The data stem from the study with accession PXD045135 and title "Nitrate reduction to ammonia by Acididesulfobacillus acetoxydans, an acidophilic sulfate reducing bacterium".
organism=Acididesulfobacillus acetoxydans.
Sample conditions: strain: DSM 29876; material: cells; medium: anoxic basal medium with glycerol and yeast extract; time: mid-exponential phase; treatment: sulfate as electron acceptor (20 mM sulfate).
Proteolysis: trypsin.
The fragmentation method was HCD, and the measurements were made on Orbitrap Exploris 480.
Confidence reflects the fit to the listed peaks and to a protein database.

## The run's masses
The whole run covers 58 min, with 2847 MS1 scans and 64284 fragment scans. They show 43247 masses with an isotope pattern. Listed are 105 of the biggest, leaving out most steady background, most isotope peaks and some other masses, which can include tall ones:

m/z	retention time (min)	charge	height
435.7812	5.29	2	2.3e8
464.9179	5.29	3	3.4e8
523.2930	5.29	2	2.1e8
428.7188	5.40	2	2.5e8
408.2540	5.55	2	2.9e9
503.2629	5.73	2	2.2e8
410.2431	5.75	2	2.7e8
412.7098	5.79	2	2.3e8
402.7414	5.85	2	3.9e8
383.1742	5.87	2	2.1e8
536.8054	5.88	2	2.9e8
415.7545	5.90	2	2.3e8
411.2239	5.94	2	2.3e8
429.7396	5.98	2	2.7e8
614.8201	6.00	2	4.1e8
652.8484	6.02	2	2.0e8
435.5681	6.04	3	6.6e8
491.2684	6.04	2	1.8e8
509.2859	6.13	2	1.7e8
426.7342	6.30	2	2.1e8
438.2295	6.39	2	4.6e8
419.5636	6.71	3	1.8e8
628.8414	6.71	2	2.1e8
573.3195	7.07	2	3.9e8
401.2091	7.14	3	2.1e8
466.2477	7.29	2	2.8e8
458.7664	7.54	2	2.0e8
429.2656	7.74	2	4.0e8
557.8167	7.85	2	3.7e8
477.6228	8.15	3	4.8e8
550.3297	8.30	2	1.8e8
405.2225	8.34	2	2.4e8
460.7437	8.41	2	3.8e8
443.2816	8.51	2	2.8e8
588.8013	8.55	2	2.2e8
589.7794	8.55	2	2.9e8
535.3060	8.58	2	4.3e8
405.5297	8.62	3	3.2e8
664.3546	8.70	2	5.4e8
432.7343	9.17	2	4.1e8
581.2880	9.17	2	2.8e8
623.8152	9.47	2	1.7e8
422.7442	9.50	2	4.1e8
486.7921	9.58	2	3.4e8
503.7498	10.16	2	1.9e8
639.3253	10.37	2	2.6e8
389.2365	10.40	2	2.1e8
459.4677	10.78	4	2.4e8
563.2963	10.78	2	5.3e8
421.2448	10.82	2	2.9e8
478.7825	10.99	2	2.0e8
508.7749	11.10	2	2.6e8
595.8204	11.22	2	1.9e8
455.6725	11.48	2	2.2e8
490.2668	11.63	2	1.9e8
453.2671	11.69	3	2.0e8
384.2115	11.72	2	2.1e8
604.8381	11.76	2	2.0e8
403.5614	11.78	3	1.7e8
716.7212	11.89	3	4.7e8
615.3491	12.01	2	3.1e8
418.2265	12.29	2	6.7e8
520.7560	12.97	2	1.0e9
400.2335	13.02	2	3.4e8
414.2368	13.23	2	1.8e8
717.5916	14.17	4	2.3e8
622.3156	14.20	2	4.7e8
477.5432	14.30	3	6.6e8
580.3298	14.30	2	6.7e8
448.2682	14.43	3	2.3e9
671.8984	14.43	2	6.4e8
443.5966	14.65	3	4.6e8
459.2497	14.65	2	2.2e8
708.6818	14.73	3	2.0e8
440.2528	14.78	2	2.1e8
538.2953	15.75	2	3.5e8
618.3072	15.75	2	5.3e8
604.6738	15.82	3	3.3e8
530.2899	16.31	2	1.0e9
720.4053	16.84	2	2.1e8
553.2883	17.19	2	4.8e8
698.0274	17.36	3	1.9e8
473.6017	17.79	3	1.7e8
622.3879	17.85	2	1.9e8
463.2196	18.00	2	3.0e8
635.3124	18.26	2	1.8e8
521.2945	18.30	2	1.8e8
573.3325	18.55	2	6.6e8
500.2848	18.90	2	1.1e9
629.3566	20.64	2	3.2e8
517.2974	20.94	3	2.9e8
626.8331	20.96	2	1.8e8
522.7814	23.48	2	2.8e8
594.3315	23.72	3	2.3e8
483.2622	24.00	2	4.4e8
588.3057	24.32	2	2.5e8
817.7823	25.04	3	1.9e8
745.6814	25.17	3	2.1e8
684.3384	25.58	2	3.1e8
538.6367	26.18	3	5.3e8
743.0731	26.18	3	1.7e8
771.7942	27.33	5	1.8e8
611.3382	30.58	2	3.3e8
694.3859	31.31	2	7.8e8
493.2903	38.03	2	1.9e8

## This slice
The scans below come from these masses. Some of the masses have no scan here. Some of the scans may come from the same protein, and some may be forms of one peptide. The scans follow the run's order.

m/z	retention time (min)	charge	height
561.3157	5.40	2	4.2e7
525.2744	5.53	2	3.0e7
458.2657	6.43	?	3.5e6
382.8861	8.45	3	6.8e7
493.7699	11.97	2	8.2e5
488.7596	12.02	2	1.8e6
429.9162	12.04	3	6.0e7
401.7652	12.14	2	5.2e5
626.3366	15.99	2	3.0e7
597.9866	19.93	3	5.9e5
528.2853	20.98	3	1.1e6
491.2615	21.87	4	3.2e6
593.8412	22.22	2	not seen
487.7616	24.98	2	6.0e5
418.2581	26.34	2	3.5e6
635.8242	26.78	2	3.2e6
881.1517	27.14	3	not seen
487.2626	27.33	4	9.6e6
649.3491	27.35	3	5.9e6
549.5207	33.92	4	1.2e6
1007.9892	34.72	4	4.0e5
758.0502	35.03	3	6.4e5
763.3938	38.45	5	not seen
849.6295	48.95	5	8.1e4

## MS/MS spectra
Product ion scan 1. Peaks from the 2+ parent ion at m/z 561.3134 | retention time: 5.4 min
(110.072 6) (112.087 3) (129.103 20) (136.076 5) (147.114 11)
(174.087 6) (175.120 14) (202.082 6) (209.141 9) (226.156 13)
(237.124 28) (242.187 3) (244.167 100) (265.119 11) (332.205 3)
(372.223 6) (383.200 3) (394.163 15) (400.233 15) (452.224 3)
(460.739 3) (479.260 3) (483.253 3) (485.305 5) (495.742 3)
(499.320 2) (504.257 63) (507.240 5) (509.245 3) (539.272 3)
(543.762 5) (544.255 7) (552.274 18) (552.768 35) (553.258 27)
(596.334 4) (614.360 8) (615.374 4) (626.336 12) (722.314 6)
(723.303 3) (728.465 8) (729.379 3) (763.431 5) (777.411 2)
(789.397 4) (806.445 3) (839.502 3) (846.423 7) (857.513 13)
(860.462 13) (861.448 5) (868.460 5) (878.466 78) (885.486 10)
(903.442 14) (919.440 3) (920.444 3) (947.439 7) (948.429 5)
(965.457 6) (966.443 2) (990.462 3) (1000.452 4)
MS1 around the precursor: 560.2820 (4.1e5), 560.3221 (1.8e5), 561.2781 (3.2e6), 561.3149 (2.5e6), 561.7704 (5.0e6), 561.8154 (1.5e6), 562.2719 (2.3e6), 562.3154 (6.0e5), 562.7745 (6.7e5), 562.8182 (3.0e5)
Suggested sequence: TYELKKDPK (confidence 0.90)
Annotation:
129.103	y1-H2O
136.076	immonium Y
147.114	y1
226.156	y2-H2O
237.124	a2
242.187	int(LK)
244.167	y2
265.119	b2
372.223	int(KKD)
394.163	b3
479.260	b8-H2O²⁺
728.465	y6
839.502	y7-H2O
857.513	y7
860.462	b7-H2O
878.466	b7

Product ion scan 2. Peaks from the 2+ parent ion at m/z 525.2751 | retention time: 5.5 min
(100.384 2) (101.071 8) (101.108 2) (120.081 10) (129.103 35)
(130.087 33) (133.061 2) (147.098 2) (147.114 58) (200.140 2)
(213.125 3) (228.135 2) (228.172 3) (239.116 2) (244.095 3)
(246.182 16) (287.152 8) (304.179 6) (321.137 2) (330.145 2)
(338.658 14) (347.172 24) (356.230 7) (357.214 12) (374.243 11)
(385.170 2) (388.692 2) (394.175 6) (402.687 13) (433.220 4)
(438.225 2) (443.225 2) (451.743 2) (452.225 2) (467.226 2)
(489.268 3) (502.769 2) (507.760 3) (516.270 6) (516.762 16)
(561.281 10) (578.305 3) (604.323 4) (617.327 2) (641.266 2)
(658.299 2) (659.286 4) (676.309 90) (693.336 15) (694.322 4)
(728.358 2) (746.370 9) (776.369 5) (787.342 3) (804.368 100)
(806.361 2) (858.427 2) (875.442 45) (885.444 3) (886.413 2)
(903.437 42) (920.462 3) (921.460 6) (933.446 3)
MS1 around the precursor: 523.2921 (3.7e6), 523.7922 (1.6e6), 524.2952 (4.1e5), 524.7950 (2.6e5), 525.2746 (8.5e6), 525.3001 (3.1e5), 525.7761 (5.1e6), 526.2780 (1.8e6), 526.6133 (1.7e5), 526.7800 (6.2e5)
Suggested sequence: FREQDQVK (confidence 0.99)
Annotation:
101.071	immonium Q
101.108	immonium K
120.081	immonium F
129.103	y1-H2O
130.087	y1-NH3
147.114	y1
200.140	int(QV-CO)
228.135	int(QV)
228.172	y2-H2O
244.095	int(QD)
246.182	y2
287.152	b2-NH3
304.179	b2
330.145	b5-NH3²⁺
338.658	b5²⁺
356.230	y3-H2O
357.214	y3-NH3
374.243	y3
394.175	b6-NH3²⁺
402.687	b6²⁺
433.220	b3
443.225	y7-NH3²⁺
451.743	y7²⁺
452.225	b7²⁺
489.268	y4
516.270	precursor-H2O²⁺
516.762	precursor-NH3²⁺
561.281	b4
617.327	y5
658.299	b5-H2O
659.286	b5-NH3
676.309	b5
728.358	y6-H2O
746.370	y6
776.369	a6
787.342	b6-NH3
804.368	b6
875.442	a7
885.444	y7-NH3
886.413	b7-NH3
903.437	b7

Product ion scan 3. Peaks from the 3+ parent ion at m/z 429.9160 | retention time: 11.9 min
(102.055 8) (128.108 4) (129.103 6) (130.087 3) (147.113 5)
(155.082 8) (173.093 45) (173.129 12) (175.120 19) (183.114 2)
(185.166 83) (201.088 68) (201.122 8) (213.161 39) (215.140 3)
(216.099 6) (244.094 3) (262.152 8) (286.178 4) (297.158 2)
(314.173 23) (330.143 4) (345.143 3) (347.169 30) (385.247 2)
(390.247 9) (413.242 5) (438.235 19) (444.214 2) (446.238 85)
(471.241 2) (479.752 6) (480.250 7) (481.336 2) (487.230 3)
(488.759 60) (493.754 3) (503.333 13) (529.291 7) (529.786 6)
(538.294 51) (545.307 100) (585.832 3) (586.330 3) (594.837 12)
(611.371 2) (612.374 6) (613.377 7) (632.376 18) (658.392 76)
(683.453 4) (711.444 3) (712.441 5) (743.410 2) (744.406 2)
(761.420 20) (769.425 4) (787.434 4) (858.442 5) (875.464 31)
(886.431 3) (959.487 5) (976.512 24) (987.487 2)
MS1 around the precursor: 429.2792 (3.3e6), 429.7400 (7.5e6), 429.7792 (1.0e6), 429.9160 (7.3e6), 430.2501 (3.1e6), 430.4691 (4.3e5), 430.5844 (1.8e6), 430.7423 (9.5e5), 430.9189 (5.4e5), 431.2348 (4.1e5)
Suggested sequence: VLVTNEELKSR (confidence 0.99)
Annotation:
102.055	immonium E
173.129	int(VT-CO)
175.120	y1
183.114	int(VT-H2O)
185.166	a2
201.122	int(VT)
213.161	b2
216.099	int(TN)
244.094	int(NE)
262.152	y2
345.143	int(TNE)
390.247	y3
438.235	y7²⁺
444.214	int(VTNE)
479.752	y8-H2O²⁺
480.250	y8-NH3²⁺
488.759	y8²⁺
503.333	y4
529.291	y9-H2O²⁺
529.786	y9-NH3²⁺
538.294	y9²⁺
585.832	y10-H2O²⁺
586.330	y10-H2O²⁺ 13C
594.837	y10²⁺
632.376	y5
743.410	y6-H2O
761.420	y6
858.442	y7-NH3
875.464	y7
959.487	y8-NH3
976.512	y8
Probably co-isolated: AEIVVGDR (2+), giving b2 201.088, b3 314.173, y3 347.169, b4 413.242, y4 446.238, y5 545.307, y6 658.392, y7 787.434

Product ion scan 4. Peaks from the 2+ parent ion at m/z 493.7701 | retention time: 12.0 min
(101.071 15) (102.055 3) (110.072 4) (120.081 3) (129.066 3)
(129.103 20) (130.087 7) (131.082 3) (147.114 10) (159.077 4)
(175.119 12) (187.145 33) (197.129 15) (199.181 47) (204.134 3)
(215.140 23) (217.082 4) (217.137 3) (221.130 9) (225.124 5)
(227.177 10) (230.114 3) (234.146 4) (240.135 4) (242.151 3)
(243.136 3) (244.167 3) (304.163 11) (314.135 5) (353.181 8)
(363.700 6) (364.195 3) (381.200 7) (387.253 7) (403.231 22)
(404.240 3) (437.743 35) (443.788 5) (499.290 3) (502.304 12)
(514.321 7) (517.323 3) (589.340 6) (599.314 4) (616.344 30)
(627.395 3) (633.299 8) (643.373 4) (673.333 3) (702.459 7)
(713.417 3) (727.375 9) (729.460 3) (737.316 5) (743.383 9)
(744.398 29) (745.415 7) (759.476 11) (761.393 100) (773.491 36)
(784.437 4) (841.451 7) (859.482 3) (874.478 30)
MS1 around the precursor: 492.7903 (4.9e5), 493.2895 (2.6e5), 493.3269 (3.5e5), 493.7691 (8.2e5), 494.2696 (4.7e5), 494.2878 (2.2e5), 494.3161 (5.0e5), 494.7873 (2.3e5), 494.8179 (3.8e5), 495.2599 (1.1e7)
Suggested sequence: ELQNVVER (confidence 0.99)
Annotation:
101.071	immonium Q
102.055	a1
175.119	y1
215.140	a2
225.124	b2-H2O
243.136	b2
304.163	y2
353.181	b3-H2O
363.700	y6-H2O²⁺
364.195	y6-NH3²⁺
403.231	y3
502.304	y4
599.314	y5-NH3
616.344	y5
727.375	y6-NH3
744.398	y6

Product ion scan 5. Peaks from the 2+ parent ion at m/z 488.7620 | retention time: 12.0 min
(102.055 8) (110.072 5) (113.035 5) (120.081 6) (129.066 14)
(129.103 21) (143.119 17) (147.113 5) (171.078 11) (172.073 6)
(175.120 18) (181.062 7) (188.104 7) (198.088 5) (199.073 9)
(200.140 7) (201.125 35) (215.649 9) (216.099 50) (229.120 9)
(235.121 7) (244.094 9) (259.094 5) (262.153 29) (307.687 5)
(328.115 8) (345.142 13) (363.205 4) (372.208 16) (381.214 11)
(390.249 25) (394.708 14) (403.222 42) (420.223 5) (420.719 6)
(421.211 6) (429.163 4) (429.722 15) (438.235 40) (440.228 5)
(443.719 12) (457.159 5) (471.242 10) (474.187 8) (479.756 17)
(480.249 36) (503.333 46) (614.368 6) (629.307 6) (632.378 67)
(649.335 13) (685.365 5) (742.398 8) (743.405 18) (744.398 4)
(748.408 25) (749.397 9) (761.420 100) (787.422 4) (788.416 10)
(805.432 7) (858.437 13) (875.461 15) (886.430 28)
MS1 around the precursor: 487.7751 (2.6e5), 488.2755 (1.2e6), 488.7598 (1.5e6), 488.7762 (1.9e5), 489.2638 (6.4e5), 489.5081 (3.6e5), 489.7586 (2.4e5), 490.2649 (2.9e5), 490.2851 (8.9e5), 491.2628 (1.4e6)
Relative to scan 3, the neutral mass is about 311.22 Da lighter. The two peak together, so the shorter may have broken off the longer in the ion source. The peaks in common include that scan's y1, y2, y3, y4, y5, y6, y7 and y7²⁺.
Suggested sequence: TNEELKSR (confidence 0.99)
Annotation:
102.055	immonium E
175.120	y1
188.104	a2
198.088	b2-H2O
199.073	b2-NH3
216.099	b2
244.094	int(NE)
259.094	int(EE)
262.153	y2
307.687	y5-H2O²⁺
328.115	b3-NH3
345.142	b3
372.208	y6-H2O²⁺
381.214	y6²⁺
390.249	y3
429.722	y7-NH3²⁺
438.235	y7²⁺
457.159	b4-NH3
474.187	b4
479.756	precursor-H2O²⁺
480.249	precursor-NH3²⁺
503.333	y4
614.368	y5-H2O
632.378	y5
743.405	y6-H2O
744.398	y6-NH3
761.420	y6
858.437	y7-NH3
875.461	y7

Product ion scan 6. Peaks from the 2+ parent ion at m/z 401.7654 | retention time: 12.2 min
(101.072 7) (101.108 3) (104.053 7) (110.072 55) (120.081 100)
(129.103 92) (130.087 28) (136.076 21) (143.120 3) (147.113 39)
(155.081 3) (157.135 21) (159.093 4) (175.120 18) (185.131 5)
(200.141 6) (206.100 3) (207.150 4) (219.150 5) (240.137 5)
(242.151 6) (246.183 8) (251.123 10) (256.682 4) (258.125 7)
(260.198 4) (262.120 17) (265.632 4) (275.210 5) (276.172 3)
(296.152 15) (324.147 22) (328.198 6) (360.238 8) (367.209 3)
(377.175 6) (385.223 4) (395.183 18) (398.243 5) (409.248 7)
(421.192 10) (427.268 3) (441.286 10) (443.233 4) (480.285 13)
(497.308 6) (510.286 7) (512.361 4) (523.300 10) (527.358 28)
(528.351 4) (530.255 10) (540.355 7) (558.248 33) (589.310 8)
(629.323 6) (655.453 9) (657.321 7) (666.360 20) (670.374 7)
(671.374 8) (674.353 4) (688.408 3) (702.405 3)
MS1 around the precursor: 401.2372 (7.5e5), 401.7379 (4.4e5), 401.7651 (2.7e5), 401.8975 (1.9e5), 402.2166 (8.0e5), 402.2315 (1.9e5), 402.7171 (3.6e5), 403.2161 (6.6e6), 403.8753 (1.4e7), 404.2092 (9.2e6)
Suggested sequence: FKGPILK (confidence 0.85)
Annotation:
101.108	immonium K
120.081	immonium F
129.103	y1-H2O
130.087	y1-NH3
147.113	y1
260.198	y2
276.172	b2
527.358	y5
655.453	y6

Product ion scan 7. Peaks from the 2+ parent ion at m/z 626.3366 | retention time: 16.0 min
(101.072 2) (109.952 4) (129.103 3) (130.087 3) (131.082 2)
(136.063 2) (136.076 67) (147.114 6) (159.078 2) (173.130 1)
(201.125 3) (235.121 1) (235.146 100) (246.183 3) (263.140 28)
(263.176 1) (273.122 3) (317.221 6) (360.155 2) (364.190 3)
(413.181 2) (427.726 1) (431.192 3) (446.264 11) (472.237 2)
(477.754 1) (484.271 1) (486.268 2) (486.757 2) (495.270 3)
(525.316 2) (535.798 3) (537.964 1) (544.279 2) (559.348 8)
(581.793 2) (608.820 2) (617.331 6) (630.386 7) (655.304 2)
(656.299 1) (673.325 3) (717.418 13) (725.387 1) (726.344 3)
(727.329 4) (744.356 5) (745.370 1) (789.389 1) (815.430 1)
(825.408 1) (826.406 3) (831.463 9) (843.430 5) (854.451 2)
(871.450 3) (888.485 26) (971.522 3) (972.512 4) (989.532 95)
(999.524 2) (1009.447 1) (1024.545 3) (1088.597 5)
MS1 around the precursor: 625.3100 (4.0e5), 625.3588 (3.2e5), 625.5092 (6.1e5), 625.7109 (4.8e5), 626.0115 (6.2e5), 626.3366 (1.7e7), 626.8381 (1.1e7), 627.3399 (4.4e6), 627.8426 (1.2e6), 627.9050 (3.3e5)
Suggested sequence: YVTGNSAIEAVK (confidence 0.99)
Annotation:
129.103	y1-H2O
130.087	y1-NH3
131.082	int(TG-CO)
136.076	immonium Y
147.114	y1
159.078	int(TG)
173.130	int(VT-CO)
201.125	int(VT)
235.146	a2
246.183	y2
263.140	b2
273.122	int(TGN)
317.221	y3
360.155	int(TGNS)
364.190	b3
446.264	y4
486.268	y10-H2O²⁺
486.757	y10-NH3²⁺
495.270	y10²⁺
535.798	y11-H2O²⁺
559.348	y5
617.331	precursor-H2O²⁺
630.386	y6
717.418	y7
789.389	b8-NH3
831.463	y8
871.450	y9-NH3
888.485	y9
971.522	y10-H2O
972.512	y10-NH3
989.532	y10
1088.597	y11

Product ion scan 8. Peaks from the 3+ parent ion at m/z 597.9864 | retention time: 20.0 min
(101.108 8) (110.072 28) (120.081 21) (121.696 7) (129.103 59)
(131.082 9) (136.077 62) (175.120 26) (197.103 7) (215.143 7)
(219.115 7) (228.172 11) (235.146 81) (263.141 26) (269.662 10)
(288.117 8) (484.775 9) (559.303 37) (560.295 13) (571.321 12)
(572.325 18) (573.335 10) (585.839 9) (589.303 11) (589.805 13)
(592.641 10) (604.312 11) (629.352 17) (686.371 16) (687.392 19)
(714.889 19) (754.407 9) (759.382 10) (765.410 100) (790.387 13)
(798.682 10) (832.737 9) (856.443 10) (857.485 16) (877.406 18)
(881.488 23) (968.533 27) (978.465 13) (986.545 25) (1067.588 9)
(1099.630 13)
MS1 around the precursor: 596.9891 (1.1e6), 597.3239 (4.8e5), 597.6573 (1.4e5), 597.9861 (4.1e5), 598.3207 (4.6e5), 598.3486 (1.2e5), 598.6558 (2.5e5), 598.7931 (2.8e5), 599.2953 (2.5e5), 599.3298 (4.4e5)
Relative to scan 7, this peptide measures about 540.28 Da heavier. Recurring here: that scan's b2. Shifted by that mass, divided by the ion's charge: that scan's y1 to 687.392 (y7 here), y4 to 986.545 (y10 here), y5 to 1099.630 (y11 here), y10²⁺ to 765.410 (y16²⁺ here).
Suggested sequence: YVTGNSAIEAVKGVGNGR (confidence 0.99)
Annotation:
101.108	immonium K
136.077	immonium Y
175.120	y1
228.172	int(VK)
235.146	a2
263.141	b2
484.775	y10-H2O²⁺
559.303	y6
585.839	y12²⁺
629.352	y13²⁺
686.371	y14²⁺
687.392	y7
714.889	y15²⁺
765.410	y16²⁺
968.533	y10-H2O
986.545	y10
1099.630	y11

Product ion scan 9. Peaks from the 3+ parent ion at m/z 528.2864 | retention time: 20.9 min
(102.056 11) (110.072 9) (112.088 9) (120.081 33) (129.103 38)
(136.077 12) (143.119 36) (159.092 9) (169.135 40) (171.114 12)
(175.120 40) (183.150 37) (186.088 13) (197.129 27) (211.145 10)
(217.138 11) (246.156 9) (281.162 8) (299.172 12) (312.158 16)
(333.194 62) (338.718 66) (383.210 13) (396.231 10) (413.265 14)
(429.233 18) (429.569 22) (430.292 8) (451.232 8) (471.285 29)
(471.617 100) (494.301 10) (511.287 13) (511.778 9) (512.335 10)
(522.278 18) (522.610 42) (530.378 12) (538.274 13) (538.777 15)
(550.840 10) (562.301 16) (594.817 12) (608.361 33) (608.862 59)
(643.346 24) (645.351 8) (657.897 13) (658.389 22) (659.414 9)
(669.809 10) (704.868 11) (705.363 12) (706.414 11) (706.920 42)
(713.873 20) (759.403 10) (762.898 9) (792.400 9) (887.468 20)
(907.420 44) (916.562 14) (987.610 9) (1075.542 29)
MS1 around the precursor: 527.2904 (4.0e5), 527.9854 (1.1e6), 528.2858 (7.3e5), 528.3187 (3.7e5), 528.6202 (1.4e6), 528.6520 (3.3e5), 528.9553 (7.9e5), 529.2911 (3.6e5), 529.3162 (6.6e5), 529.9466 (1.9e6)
Suggested sequence: RYLETEDFVVRR (confidence 0.99)
Annotation:
102.056	immonium E
112.088	immonium R-NH3
120.081	immonium F
136.077	immonium Y
175.120	y1
338.718	y5²⁺
396.231	y6²⁺
413.265	y3-NH3
430.292	y3
512.335	y4-NH3
522.278	precursor-H2O³⁺
522.610	precursor-NH3³⁺
562.301	b4
704.868	b11²⁺
705.363	y11-NH3²⁺
713.873	y11²⁺
792.400	b6
907.420	b7
Probably co-isolated: QGIPISTGASYKFSK (3+), giving b2 186.088, b3 299.172, y6 759.403, y8 887.468, b11 1075.542

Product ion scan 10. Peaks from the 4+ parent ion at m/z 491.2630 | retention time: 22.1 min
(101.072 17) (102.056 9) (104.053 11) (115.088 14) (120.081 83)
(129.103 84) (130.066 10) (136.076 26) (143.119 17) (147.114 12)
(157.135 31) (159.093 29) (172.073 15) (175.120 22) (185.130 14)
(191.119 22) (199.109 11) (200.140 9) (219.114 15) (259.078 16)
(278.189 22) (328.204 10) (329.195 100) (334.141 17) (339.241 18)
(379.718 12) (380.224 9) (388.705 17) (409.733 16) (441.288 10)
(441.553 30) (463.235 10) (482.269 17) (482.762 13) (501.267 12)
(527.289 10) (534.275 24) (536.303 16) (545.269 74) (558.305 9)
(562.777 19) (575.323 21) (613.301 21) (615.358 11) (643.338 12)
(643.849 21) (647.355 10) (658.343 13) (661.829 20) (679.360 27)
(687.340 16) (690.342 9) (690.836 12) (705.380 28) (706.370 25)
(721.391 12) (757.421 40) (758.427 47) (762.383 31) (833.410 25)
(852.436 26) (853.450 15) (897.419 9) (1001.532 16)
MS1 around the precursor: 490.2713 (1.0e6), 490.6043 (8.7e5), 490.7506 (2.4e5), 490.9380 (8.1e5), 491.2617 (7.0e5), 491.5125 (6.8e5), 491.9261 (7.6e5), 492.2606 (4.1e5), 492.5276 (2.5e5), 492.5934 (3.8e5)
Suggested sequence: PKIPFGPTYKEM(ox)LDPGR (confidence 0.98)
Annotation:
102.056	immonium E
104.053	immonium M
120.081	immonium F
136.076	immonium Y
175.120	y1
329.195	y3
339.241	b3
441.553	y11³⁺
562.777	y9²⁺
613.301	y10²⁺
658.343	y12-CH4SO²⁺
661.829	y11²⁺
690.342	y12²⁺
Probably co-isolated: FADIAGAMGK (2+), giving y1 147.114, b2 219.114, b3 334.141, y5 463.235, y6 534.275, y7 647.355, y8 762.383

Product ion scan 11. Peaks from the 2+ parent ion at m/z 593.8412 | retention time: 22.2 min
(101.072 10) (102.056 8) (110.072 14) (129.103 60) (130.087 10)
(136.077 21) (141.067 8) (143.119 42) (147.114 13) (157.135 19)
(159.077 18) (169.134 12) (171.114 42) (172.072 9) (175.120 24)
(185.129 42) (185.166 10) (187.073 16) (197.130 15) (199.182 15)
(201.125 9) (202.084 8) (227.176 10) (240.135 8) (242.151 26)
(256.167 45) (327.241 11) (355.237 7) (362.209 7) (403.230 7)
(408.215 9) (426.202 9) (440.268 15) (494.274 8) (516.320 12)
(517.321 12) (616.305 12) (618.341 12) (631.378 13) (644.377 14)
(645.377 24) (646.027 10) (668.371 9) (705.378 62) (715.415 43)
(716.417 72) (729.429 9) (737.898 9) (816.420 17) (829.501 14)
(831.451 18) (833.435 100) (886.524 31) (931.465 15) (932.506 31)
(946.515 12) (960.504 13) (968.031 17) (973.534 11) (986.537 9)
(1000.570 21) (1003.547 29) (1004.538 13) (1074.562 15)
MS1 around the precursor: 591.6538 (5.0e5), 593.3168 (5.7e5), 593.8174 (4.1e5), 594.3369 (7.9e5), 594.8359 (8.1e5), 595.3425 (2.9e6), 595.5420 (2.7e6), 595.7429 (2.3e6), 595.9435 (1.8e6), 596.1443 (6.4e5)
Suggested sequence: no reliable match

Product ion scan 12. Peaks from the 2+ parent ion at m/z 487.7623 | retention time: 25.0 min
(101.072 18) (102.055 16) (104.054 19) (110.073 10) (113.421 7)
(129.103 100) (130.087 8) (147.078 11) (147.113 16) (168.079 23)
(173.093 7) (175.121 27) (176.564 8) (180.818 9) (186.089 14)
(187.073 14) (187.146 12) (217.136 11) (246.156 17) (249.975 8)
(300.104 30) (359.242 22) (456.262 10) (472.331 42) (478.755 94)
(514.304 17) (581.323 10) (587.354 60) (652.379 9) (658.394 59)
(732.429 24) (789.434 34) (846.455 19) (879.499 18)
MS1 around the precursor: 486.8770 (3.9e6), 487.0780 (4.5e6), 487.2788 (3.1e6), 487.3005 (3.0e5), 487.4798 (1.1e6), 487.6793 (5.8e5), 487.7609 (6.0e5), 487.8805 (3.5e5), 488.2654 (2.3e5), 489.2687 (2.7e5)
Suggested sequence: QGMADLLAR (confidence 0.99)
Annotation:
101.072	a1
104.054	immonium M
168.079	b2-H2O
175.121	y1
186.089	b2
187.073	int(AD)
246.156	y2
300.104	b3-NH3
359.242	y3
472.331	y4
478.755	precursor-H2O²⁺
587.354	y5
658.394	y6
789.434	y7
846.455	y8

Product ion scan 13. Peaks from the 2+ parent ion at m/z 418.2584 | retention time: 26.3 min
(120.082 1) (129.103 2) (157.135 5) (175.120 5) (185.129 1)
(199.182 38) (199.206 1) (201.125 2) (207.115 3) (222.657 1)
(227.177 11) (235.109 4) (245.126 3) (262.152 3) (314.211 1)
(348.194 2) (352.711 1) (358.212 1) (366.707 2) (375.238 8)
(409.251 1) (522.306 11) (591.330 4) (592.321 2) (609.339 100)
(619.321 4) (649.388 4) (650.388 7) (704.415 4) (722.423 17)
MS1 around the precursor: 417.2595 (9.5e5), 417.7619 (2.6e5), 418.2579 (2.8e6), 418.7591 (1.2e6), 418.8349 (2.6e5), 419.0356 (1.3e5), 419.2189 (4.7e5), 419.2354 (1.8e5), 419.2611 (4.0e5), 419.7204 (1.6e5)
Suggested sequence: LLSFISR (confidence 0.99)
Annotation:
120.082	immonium F
175.120	y1
199.182	a2
201.125	int(LS)
207.115	int(SF-CO)
227.177	b2
235.109	int(SF)
245.126	y2-NH3
262.152	y2
314.211	b3
348.194	int(LSF)
352.711	y6-H2O²⁺
358.212	y3-NH3
375.238	y3
409.251	precursor-H2O²⁺
522.306	y4
591.330	y5-H2O
609.339	y5
704.415	y6-H2O
722.423	y6

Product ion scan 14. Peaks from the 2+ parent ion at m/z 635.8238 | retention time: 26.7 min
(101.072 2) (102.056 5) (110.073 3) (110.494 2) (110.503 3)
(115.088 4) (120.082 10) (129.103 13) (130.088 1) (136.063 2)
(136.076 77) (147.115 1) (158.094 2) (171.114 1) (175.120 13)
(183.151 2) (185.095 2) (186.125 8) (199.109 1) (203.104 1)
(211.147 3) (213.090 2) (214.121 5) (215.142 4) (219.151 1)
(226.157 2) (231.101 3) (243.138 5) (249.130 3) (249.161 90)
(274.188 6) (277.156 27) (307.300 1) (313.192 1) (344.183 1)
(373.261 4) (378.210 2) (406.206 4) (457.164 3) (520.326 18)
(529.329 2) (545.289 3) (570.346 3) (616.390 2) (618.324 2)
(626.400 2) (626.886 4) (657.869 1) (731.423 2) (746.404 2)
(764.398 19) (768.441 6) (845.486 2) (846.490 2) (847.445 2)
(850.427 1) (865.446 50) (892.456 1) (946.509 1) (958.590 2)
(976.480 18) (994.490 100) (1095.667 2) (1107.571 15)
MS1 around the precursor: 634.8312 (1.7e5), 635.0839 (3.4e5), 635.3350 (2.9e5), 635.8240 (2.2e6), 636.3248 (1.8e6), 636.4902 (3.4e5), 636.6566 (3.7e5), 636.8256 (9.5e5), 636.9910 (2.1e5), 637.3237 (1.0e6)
Suggested sequence: YLETEDFVVR (confidence 0.99)
Annotation:
102.056	immonium E
120.082	immonium F
136.076	immonium Y
158.094	y1-NH3
175.120	y1
203.104	int(ET-CO)
213.090	int(ET-H2O)
231.101	int(ET)
249.161	a2
274.188	y2
277.156	b2
344.183	int(LET)
373.261	y3
520.326	y4
545.289	y9-H2O²⁺
618.324	y5-NH3
764.398	y6
865.446	y7
976.480	y8-H2O
994.490	y8
1107.571	y9

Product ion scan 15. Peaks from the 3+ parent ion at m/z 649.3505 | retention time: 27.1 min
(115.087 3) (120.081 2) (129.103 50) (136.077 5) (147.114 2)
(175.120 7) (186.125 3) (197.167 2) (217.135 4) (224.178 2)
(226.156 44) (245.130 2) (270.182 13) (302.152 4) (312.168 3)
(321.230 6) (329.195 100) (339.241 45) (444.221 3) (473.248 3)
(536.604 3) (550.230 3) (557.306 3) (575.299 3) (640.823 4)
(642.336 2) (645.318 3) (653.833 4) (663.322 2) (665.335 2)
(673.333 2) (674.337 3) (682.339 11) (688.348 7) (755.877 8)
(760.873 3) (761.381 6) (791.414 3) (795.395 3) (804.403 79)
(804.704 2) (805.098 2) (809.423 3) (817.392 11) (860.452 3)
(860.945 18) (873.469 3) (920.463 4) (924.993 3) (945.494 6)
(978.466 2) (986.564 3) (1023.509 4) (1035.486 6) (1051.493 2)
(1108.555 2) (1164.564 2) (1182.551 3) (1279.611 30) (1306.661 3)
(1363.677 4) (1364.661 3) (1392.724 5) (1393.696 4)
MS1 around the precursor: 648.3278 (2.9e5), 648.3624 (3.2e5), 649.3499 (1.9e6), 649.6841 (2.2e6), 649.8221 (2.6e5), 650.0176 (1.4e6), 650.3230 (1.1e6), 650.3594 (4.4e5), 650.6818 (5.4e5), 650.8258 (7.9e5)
Relative to scan 10, the neutral mass is about 15.99 Da lighter. Recurring here: that scan's b3, y1 and y3. Shifted by that mass, divided by the ion's charge: scan 10's y11²⁺ to 653.833, y12²⁺ to 682.339.
Suggested sequence: PKIPFGPTYKEMLDPGR (confidence 0.99)
Annotation:
120.081	immonium F
136.077	immonium Y
175.120	y1
217.135	int(PF-CO)
226.156	b2
245.130	int(PF)
302.152	int(PFG)
312.168	y3-NH3
321.230	b3-H2O
329.195	y3
339.241	b3
444.221	y4
473.248	y8²⁺
536.604	y14³⁺
557.306	y5
645.318	y11-NH3²⁺
653.833	y11²⁺
663.322	int(PFGPTY)
673.333	y12-H2O²⁺
682.339	y12²⁺
688.348	y6
755.877	y13²⁺
795.395	y14-H2O²⁺
804.403	y14²⁺
809.423	b14²⁺
817.392	y7
860.945	y15²⁺
924.993	y16²⁺
945.494	y8
1108.555	y9
1306.661	y11
1363.677	y12

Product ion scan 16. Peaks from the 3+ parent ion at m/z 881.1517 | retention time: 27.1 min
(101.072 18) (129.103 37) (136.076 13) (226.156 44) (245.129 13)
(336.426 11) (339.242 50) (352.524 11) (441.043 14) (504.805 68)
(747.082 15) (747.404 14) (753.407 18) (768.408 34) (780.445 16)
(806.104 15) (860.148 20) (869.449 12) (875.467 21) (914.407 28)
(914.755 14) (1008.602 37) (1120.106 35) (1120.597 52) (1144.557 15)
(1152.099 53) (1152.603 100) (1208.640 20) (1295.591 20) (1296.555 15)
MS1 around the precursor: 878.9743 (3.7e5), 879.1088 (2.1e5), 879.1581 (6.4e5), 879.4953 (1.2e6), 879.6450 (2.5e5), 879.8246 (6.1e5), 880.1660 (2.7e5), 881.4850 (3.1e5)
Compared with scan 15, the neutral mass is about 695.40 Da heavier. The peaks in common include that scan's b2 and b3. Moved by the same mass, divided by the ion's charge: scan 15's y14²⁺ to 1152.099 (y20²⁺ here), y14³⁺ to 768.408 (y20³⁺ here), y15²⁺ to 1208.640 (y21²⁺ here).
Suggested sequence: PKIPFGPTYKEM(ox)LDPGRIAPEIR (confidence 0.60)
Annotation:
136.076	immonium Y
226.156	b2
339.242	b3
504.805	y9²⁺
768.408	y20³⁺
806.104	y21³⁺
875.467	precursor-NH3³⁺
1008.602	y9
1120.106	y20-CH4SO²⁺
1152.099	y20²⁺
1152.603	y20²⁺ 13C
1208.640	y21²⁺

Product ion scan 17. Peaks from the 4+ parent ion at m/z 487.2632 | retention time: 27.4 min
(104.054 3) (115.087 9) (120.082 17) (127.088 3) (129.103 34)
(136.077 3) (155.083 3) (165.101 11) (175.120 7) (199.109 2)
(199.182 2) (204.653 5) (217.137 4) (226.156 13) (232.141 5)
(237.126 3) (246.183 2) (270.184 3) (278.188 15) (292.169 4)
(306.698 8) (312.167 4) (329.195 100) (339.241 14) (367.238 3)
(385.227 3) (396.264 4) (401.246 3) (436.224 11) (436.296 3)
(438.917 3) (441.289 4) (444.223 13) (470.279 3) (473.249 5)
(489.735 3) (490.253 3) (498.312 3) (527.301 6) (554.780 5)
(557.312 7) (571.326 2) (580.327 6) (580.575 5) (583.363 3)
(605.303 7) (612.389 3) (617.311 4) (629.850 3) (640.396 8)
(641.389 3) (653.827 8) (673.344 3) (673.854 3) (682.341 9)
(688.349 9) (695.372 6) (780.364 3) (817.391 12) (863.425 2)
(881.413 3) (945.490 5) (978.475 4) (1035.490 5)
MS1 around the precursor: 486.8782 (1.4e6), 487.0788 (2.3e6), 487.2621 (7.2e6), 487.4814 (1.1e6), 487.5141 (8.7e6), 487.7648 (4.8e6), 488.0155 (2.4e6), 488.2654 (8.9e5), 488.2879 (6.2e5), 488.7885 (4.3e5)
The same neutral mass as scan 15, at another charge and at about the same time. Shared peaks include scan 15's y4, y5, y6, y7, y8, y8²⁺, y11²⁺ and y12²⁺.
Suggested sequence: PKIPFGPTYKEMLDPGR (confidence 0.99)
Annotation:
104.054	immonium M
120.082	immonium F
127.088	int(GP-CO)
136.077	immonium Y
155.083	int(GP)
165.101	y3²⁺
175.120	y1
199.109	int(PT)
226.156	b2
232.141	y2
292.169	int(YK)
312.167	y3-NH3
329.195	y3
339.241	b3
436.224	y11³⁺
436.296	b4
444.223	y4
473.249	y8²⁺
554.780	y9²⁺
557.312	y5
583.363	b5
605.303	y10²⁺
629.850	b11²⁺
653.827	y11²⁺
682.341	y12²⁺
688.349	y6
695.372	b12²⁺
817.391	y7
945.490	y8

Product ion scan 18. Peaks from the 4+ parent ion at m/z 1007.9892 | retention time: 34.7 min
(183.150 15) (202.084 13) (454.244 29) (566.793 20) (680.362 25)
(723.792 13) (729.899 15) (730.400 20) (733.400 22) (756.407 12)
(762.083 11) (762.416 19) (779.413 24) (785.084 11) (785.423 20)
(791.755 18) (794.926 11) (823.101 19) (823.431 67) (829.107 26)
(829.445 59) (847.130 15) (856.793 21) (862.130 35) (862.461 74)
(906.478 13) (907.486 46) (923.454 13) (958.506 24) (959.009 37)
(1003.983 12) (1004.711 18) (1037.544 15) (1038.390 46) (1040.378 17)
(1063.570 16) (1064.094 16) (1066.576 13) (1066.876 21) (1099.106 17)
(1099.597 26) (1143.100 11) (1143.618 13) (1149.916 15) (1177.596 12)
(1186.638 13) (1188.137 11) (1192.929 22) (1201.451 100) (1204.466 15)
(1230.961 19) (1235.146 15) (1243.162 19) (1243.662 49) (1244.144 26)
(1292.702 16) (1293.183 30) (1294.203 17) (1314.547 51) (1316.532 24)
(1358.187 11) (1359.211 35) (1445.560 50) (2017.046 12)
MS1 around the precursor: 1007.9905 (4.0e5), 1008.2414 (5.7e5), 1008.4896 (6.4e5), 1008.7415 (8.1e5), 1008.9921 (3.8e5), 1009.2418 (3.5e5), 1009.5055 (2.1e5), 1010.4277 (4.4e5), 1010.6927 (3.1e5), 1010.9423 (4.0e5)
Suggested sequence: no reliable match

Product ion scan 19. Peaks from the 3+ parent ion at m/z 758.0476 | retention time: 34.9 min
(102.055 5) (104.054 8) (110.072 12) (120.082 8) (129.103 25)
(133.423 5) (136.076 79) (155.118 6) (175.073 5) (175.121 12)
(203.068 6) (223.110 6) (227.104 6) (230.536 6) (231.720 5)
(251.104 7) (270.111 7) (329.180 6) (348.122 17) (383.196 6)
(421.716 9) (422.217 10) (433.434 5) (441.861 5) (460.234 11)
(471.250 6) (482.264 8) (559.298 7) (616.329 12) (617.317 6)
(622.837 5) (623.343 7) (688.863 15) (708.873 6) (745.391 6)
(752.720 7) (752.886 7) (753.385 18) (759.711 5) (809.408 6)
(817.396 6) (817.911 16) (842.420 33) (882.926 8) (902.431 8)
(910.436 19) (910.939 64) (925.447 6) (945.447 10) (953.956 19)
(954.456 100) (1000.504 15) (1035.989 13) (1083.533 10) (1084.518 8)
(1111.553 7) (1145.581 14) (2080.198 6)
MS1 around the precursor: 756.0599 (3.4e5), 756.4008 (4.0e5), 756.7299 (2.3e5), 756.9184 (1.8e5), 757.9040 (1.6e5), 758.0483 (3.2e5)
Suggested sequence: VMTLNPGDIVMTGTPEGVGPMR (confidence 0.90)
Annotation:
102.055	immonium E
104.054	immonium M
175.121	y1
421.716	y8²⁺
460.234	y4
559.298	b5
616.329	y6
842.420	y8
925.447	y9-H2O
1000.504	y10
1083.533	y11-H2O
1084.518	y11-NH3

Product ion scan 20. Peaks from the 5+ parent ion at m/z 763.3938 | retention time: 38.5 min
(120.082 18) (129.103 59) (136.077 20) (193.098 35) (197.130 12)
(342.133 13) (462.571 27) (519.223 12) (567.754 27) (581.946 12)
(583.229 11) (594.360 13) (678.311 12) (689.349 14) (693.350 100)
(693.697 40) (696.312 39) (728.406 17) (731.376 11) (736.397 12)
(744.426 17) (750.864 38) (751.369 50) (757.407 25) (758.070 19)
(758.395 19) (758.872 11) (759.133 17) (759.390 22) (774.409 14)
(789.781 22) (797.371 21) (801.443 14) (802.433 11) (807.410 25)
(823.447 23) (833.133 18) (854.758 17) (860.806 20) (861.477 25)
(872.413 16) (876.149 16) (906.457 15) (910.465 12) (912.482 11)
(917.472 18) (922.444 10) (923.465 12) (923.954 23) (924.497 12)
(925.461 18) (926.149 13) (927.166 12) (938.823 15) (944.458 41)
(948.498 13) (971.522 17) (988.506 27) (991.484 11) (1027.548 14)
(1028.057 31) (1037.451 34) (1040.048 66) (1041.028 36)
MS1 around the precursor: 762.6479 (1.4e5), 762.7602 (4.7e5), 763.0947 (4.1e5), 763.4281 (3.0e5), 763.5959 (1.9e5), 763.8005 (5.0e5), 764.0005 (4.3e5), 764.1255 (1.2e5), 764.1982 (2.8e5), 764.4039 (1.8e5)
Suggested sequence: EMNHALPEDPVLFLKPPSALLDPEAEIERPAMSR (confidence 0.90)
Annotation:
120.082	immonium F
342.133	int(PED)
462.571	y12³⁺
519.223	b9²⁺
567.754	b10²⁺
583.229	b5
678.311	b6-H2O
693.350	y12²⁺
693.697	y19³⁺
696.312	b6
736.397	y20³⁺
750.864	y13²⁺
751.369	y13²⁺ 13C
807.410	y14²⁺
860.806	y23³⁺
1037.451	b9
1040.048	y19²⁺
Probably co-isolated: THMAQDIIENFADLEGQEVK (3+), giving y6 689.349, b7 797.371, y7 802.433, y8 917.472, y9 988.506

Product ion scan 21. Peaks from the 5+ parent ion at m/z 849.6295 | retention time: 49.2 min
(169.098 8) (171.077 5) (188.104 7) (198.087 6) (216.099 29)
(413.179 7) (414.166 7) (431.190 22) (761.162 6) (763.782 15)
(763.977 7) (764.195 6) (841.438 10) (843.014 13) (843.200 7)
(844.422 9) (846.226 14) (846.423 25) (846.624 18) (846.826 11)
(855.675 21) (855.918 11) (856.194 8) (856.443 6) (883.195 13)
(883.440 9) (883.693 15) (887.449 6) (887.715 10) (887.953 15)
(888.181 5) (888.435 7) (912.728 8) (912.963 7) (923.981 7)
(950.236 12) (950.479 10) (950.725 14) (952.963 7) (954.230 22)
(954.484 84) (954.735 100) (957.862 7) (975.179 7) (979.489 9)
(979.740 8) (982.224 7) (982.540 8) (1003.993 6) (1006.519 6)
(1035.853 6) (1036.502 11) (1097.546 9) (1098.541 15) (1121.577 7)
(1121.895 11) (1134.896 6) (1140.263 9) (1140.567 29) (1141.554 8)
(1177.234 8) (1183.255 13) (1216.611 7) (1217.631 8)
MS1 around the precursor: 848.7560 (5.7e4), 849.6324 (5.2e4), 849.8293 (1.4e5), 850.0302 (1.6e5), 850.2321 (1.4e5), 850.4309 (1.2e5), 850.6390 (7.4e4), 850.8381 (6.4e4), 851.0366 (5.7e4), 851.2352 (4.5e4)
Suggested sequence: unidentified

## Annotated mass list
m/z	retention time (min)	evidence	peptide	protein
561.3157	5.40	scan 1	TYELKKDPK	Cysteine synthase (A0A8S0X182)
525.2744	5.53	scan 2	FREQDQVK	Fumarylacetoacetate (FAA) hydrolase family (A0A8S0W7S2)
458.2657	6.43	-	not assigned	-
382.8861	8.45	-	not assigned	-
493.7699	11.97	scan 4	ELQNVVER	RNA polymerase sigma factor 54 interaction domain protein (A0A8S0Y038)
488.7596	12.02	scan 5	TNEELKSR	Hypoxanthine phosphoribosyltransferase (A0A8S0WFE5)
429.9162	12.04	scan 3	VLVTNEELKSR	Hypoxanthine phosphoribosyltransferase (A0A8S0WFE5)
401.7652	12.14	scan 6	FKGPILK	ATP-dependent helicase/deoxyribonuclease subunit B (A0A8S0XBZ3)
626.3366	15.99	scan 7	YVTGNSAIEAVK	Cysteine synthase (A0A8S0X182)
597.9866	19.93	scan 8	YVTGNSAIEAVKGVGNGR	Cysteine synthase (A0A8S0X182)
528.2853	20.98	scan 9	RYLETEDFVVRR	Cysteine synthase (A0A8S0X182)
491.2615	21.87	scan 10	PKIPFGPTYKEM(ox)LDPGR	Cysteine synthase (A0A8S0X182)
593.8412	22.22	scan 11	not assigned	-
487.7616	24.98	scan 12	QGMADLLAR	ATP-dependent helicase/deoxyribonuclease subunit B (A0A8S0XBZ3)
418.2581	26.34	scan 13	LLSFISR	Fumarylacetoacetate (FAA) hydrolase family (A0A8S0W7S2)
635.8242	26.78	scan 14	YLETEDFVVR	Cysteine synthase (A0A8S0X182)
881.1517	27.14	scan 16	PKIPFGPTYKEM(ox)LDPGRIAPEIR (uncertain)	Cysteine synthase (A0A8S0X182), if the peptide is right
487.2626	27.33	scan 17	PKIPFGPTYKEMLDPGR	Cysteine synthase (A0A8S0X182)
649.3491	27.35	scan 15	PKIPFGPTYKEMLDPGR	Cysteine synthase (A0A8S0X182)
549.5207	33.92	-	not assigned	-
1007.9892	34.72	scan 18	not assigned	-
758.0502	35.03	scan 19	VMTLNPGDIVMTGTPEGVGPMR	Fumarylacetoacetate (FAA) hydrolase family (A0A8S0W7S2)
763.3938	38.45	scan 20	EMNHALPEDPVLFLKPPSALLDPEAEIERPAMSR	Fumarylacetoacetate (FAA) hydrolase family (A0A8S0W7S2)
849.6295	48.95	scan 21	not assigned	-

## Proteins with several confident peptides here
- Scans 1, 7, 8, 9, 10, 14, 15 and 17: 6 peptides of Cysteine synthase (DEACI_0293, A0A8S0X182). These scans cover residues 2-18, 169-177, 195-212 and 368-379 of its 450 residues. Scan 16 may belong here too.
- Scans 2, 13, 19 and 20: 4 peptides of Fumarylacetoacetate (FAA) hydrolase family (DEACI_1397, A0A8S0W7S2). These scans cover residues 6-13, 70-103 and 203-231 of its 251 residues.
- Scans 3 and 5: 2 peptides of Hypoxanthine phosphoribosyltransferase (DEACI_1625, A0A8S0WFE5). These scans cover residues 8-18 of its 179 residues.
- Scans 6 and 12: 2 peptides of ATP-dependent helicase/deoxyribonuclease subunit B (DEACI_2475, A0A8S0XBZ3). These scans cover residues 117-125 and 280-286 of its 1182 residues.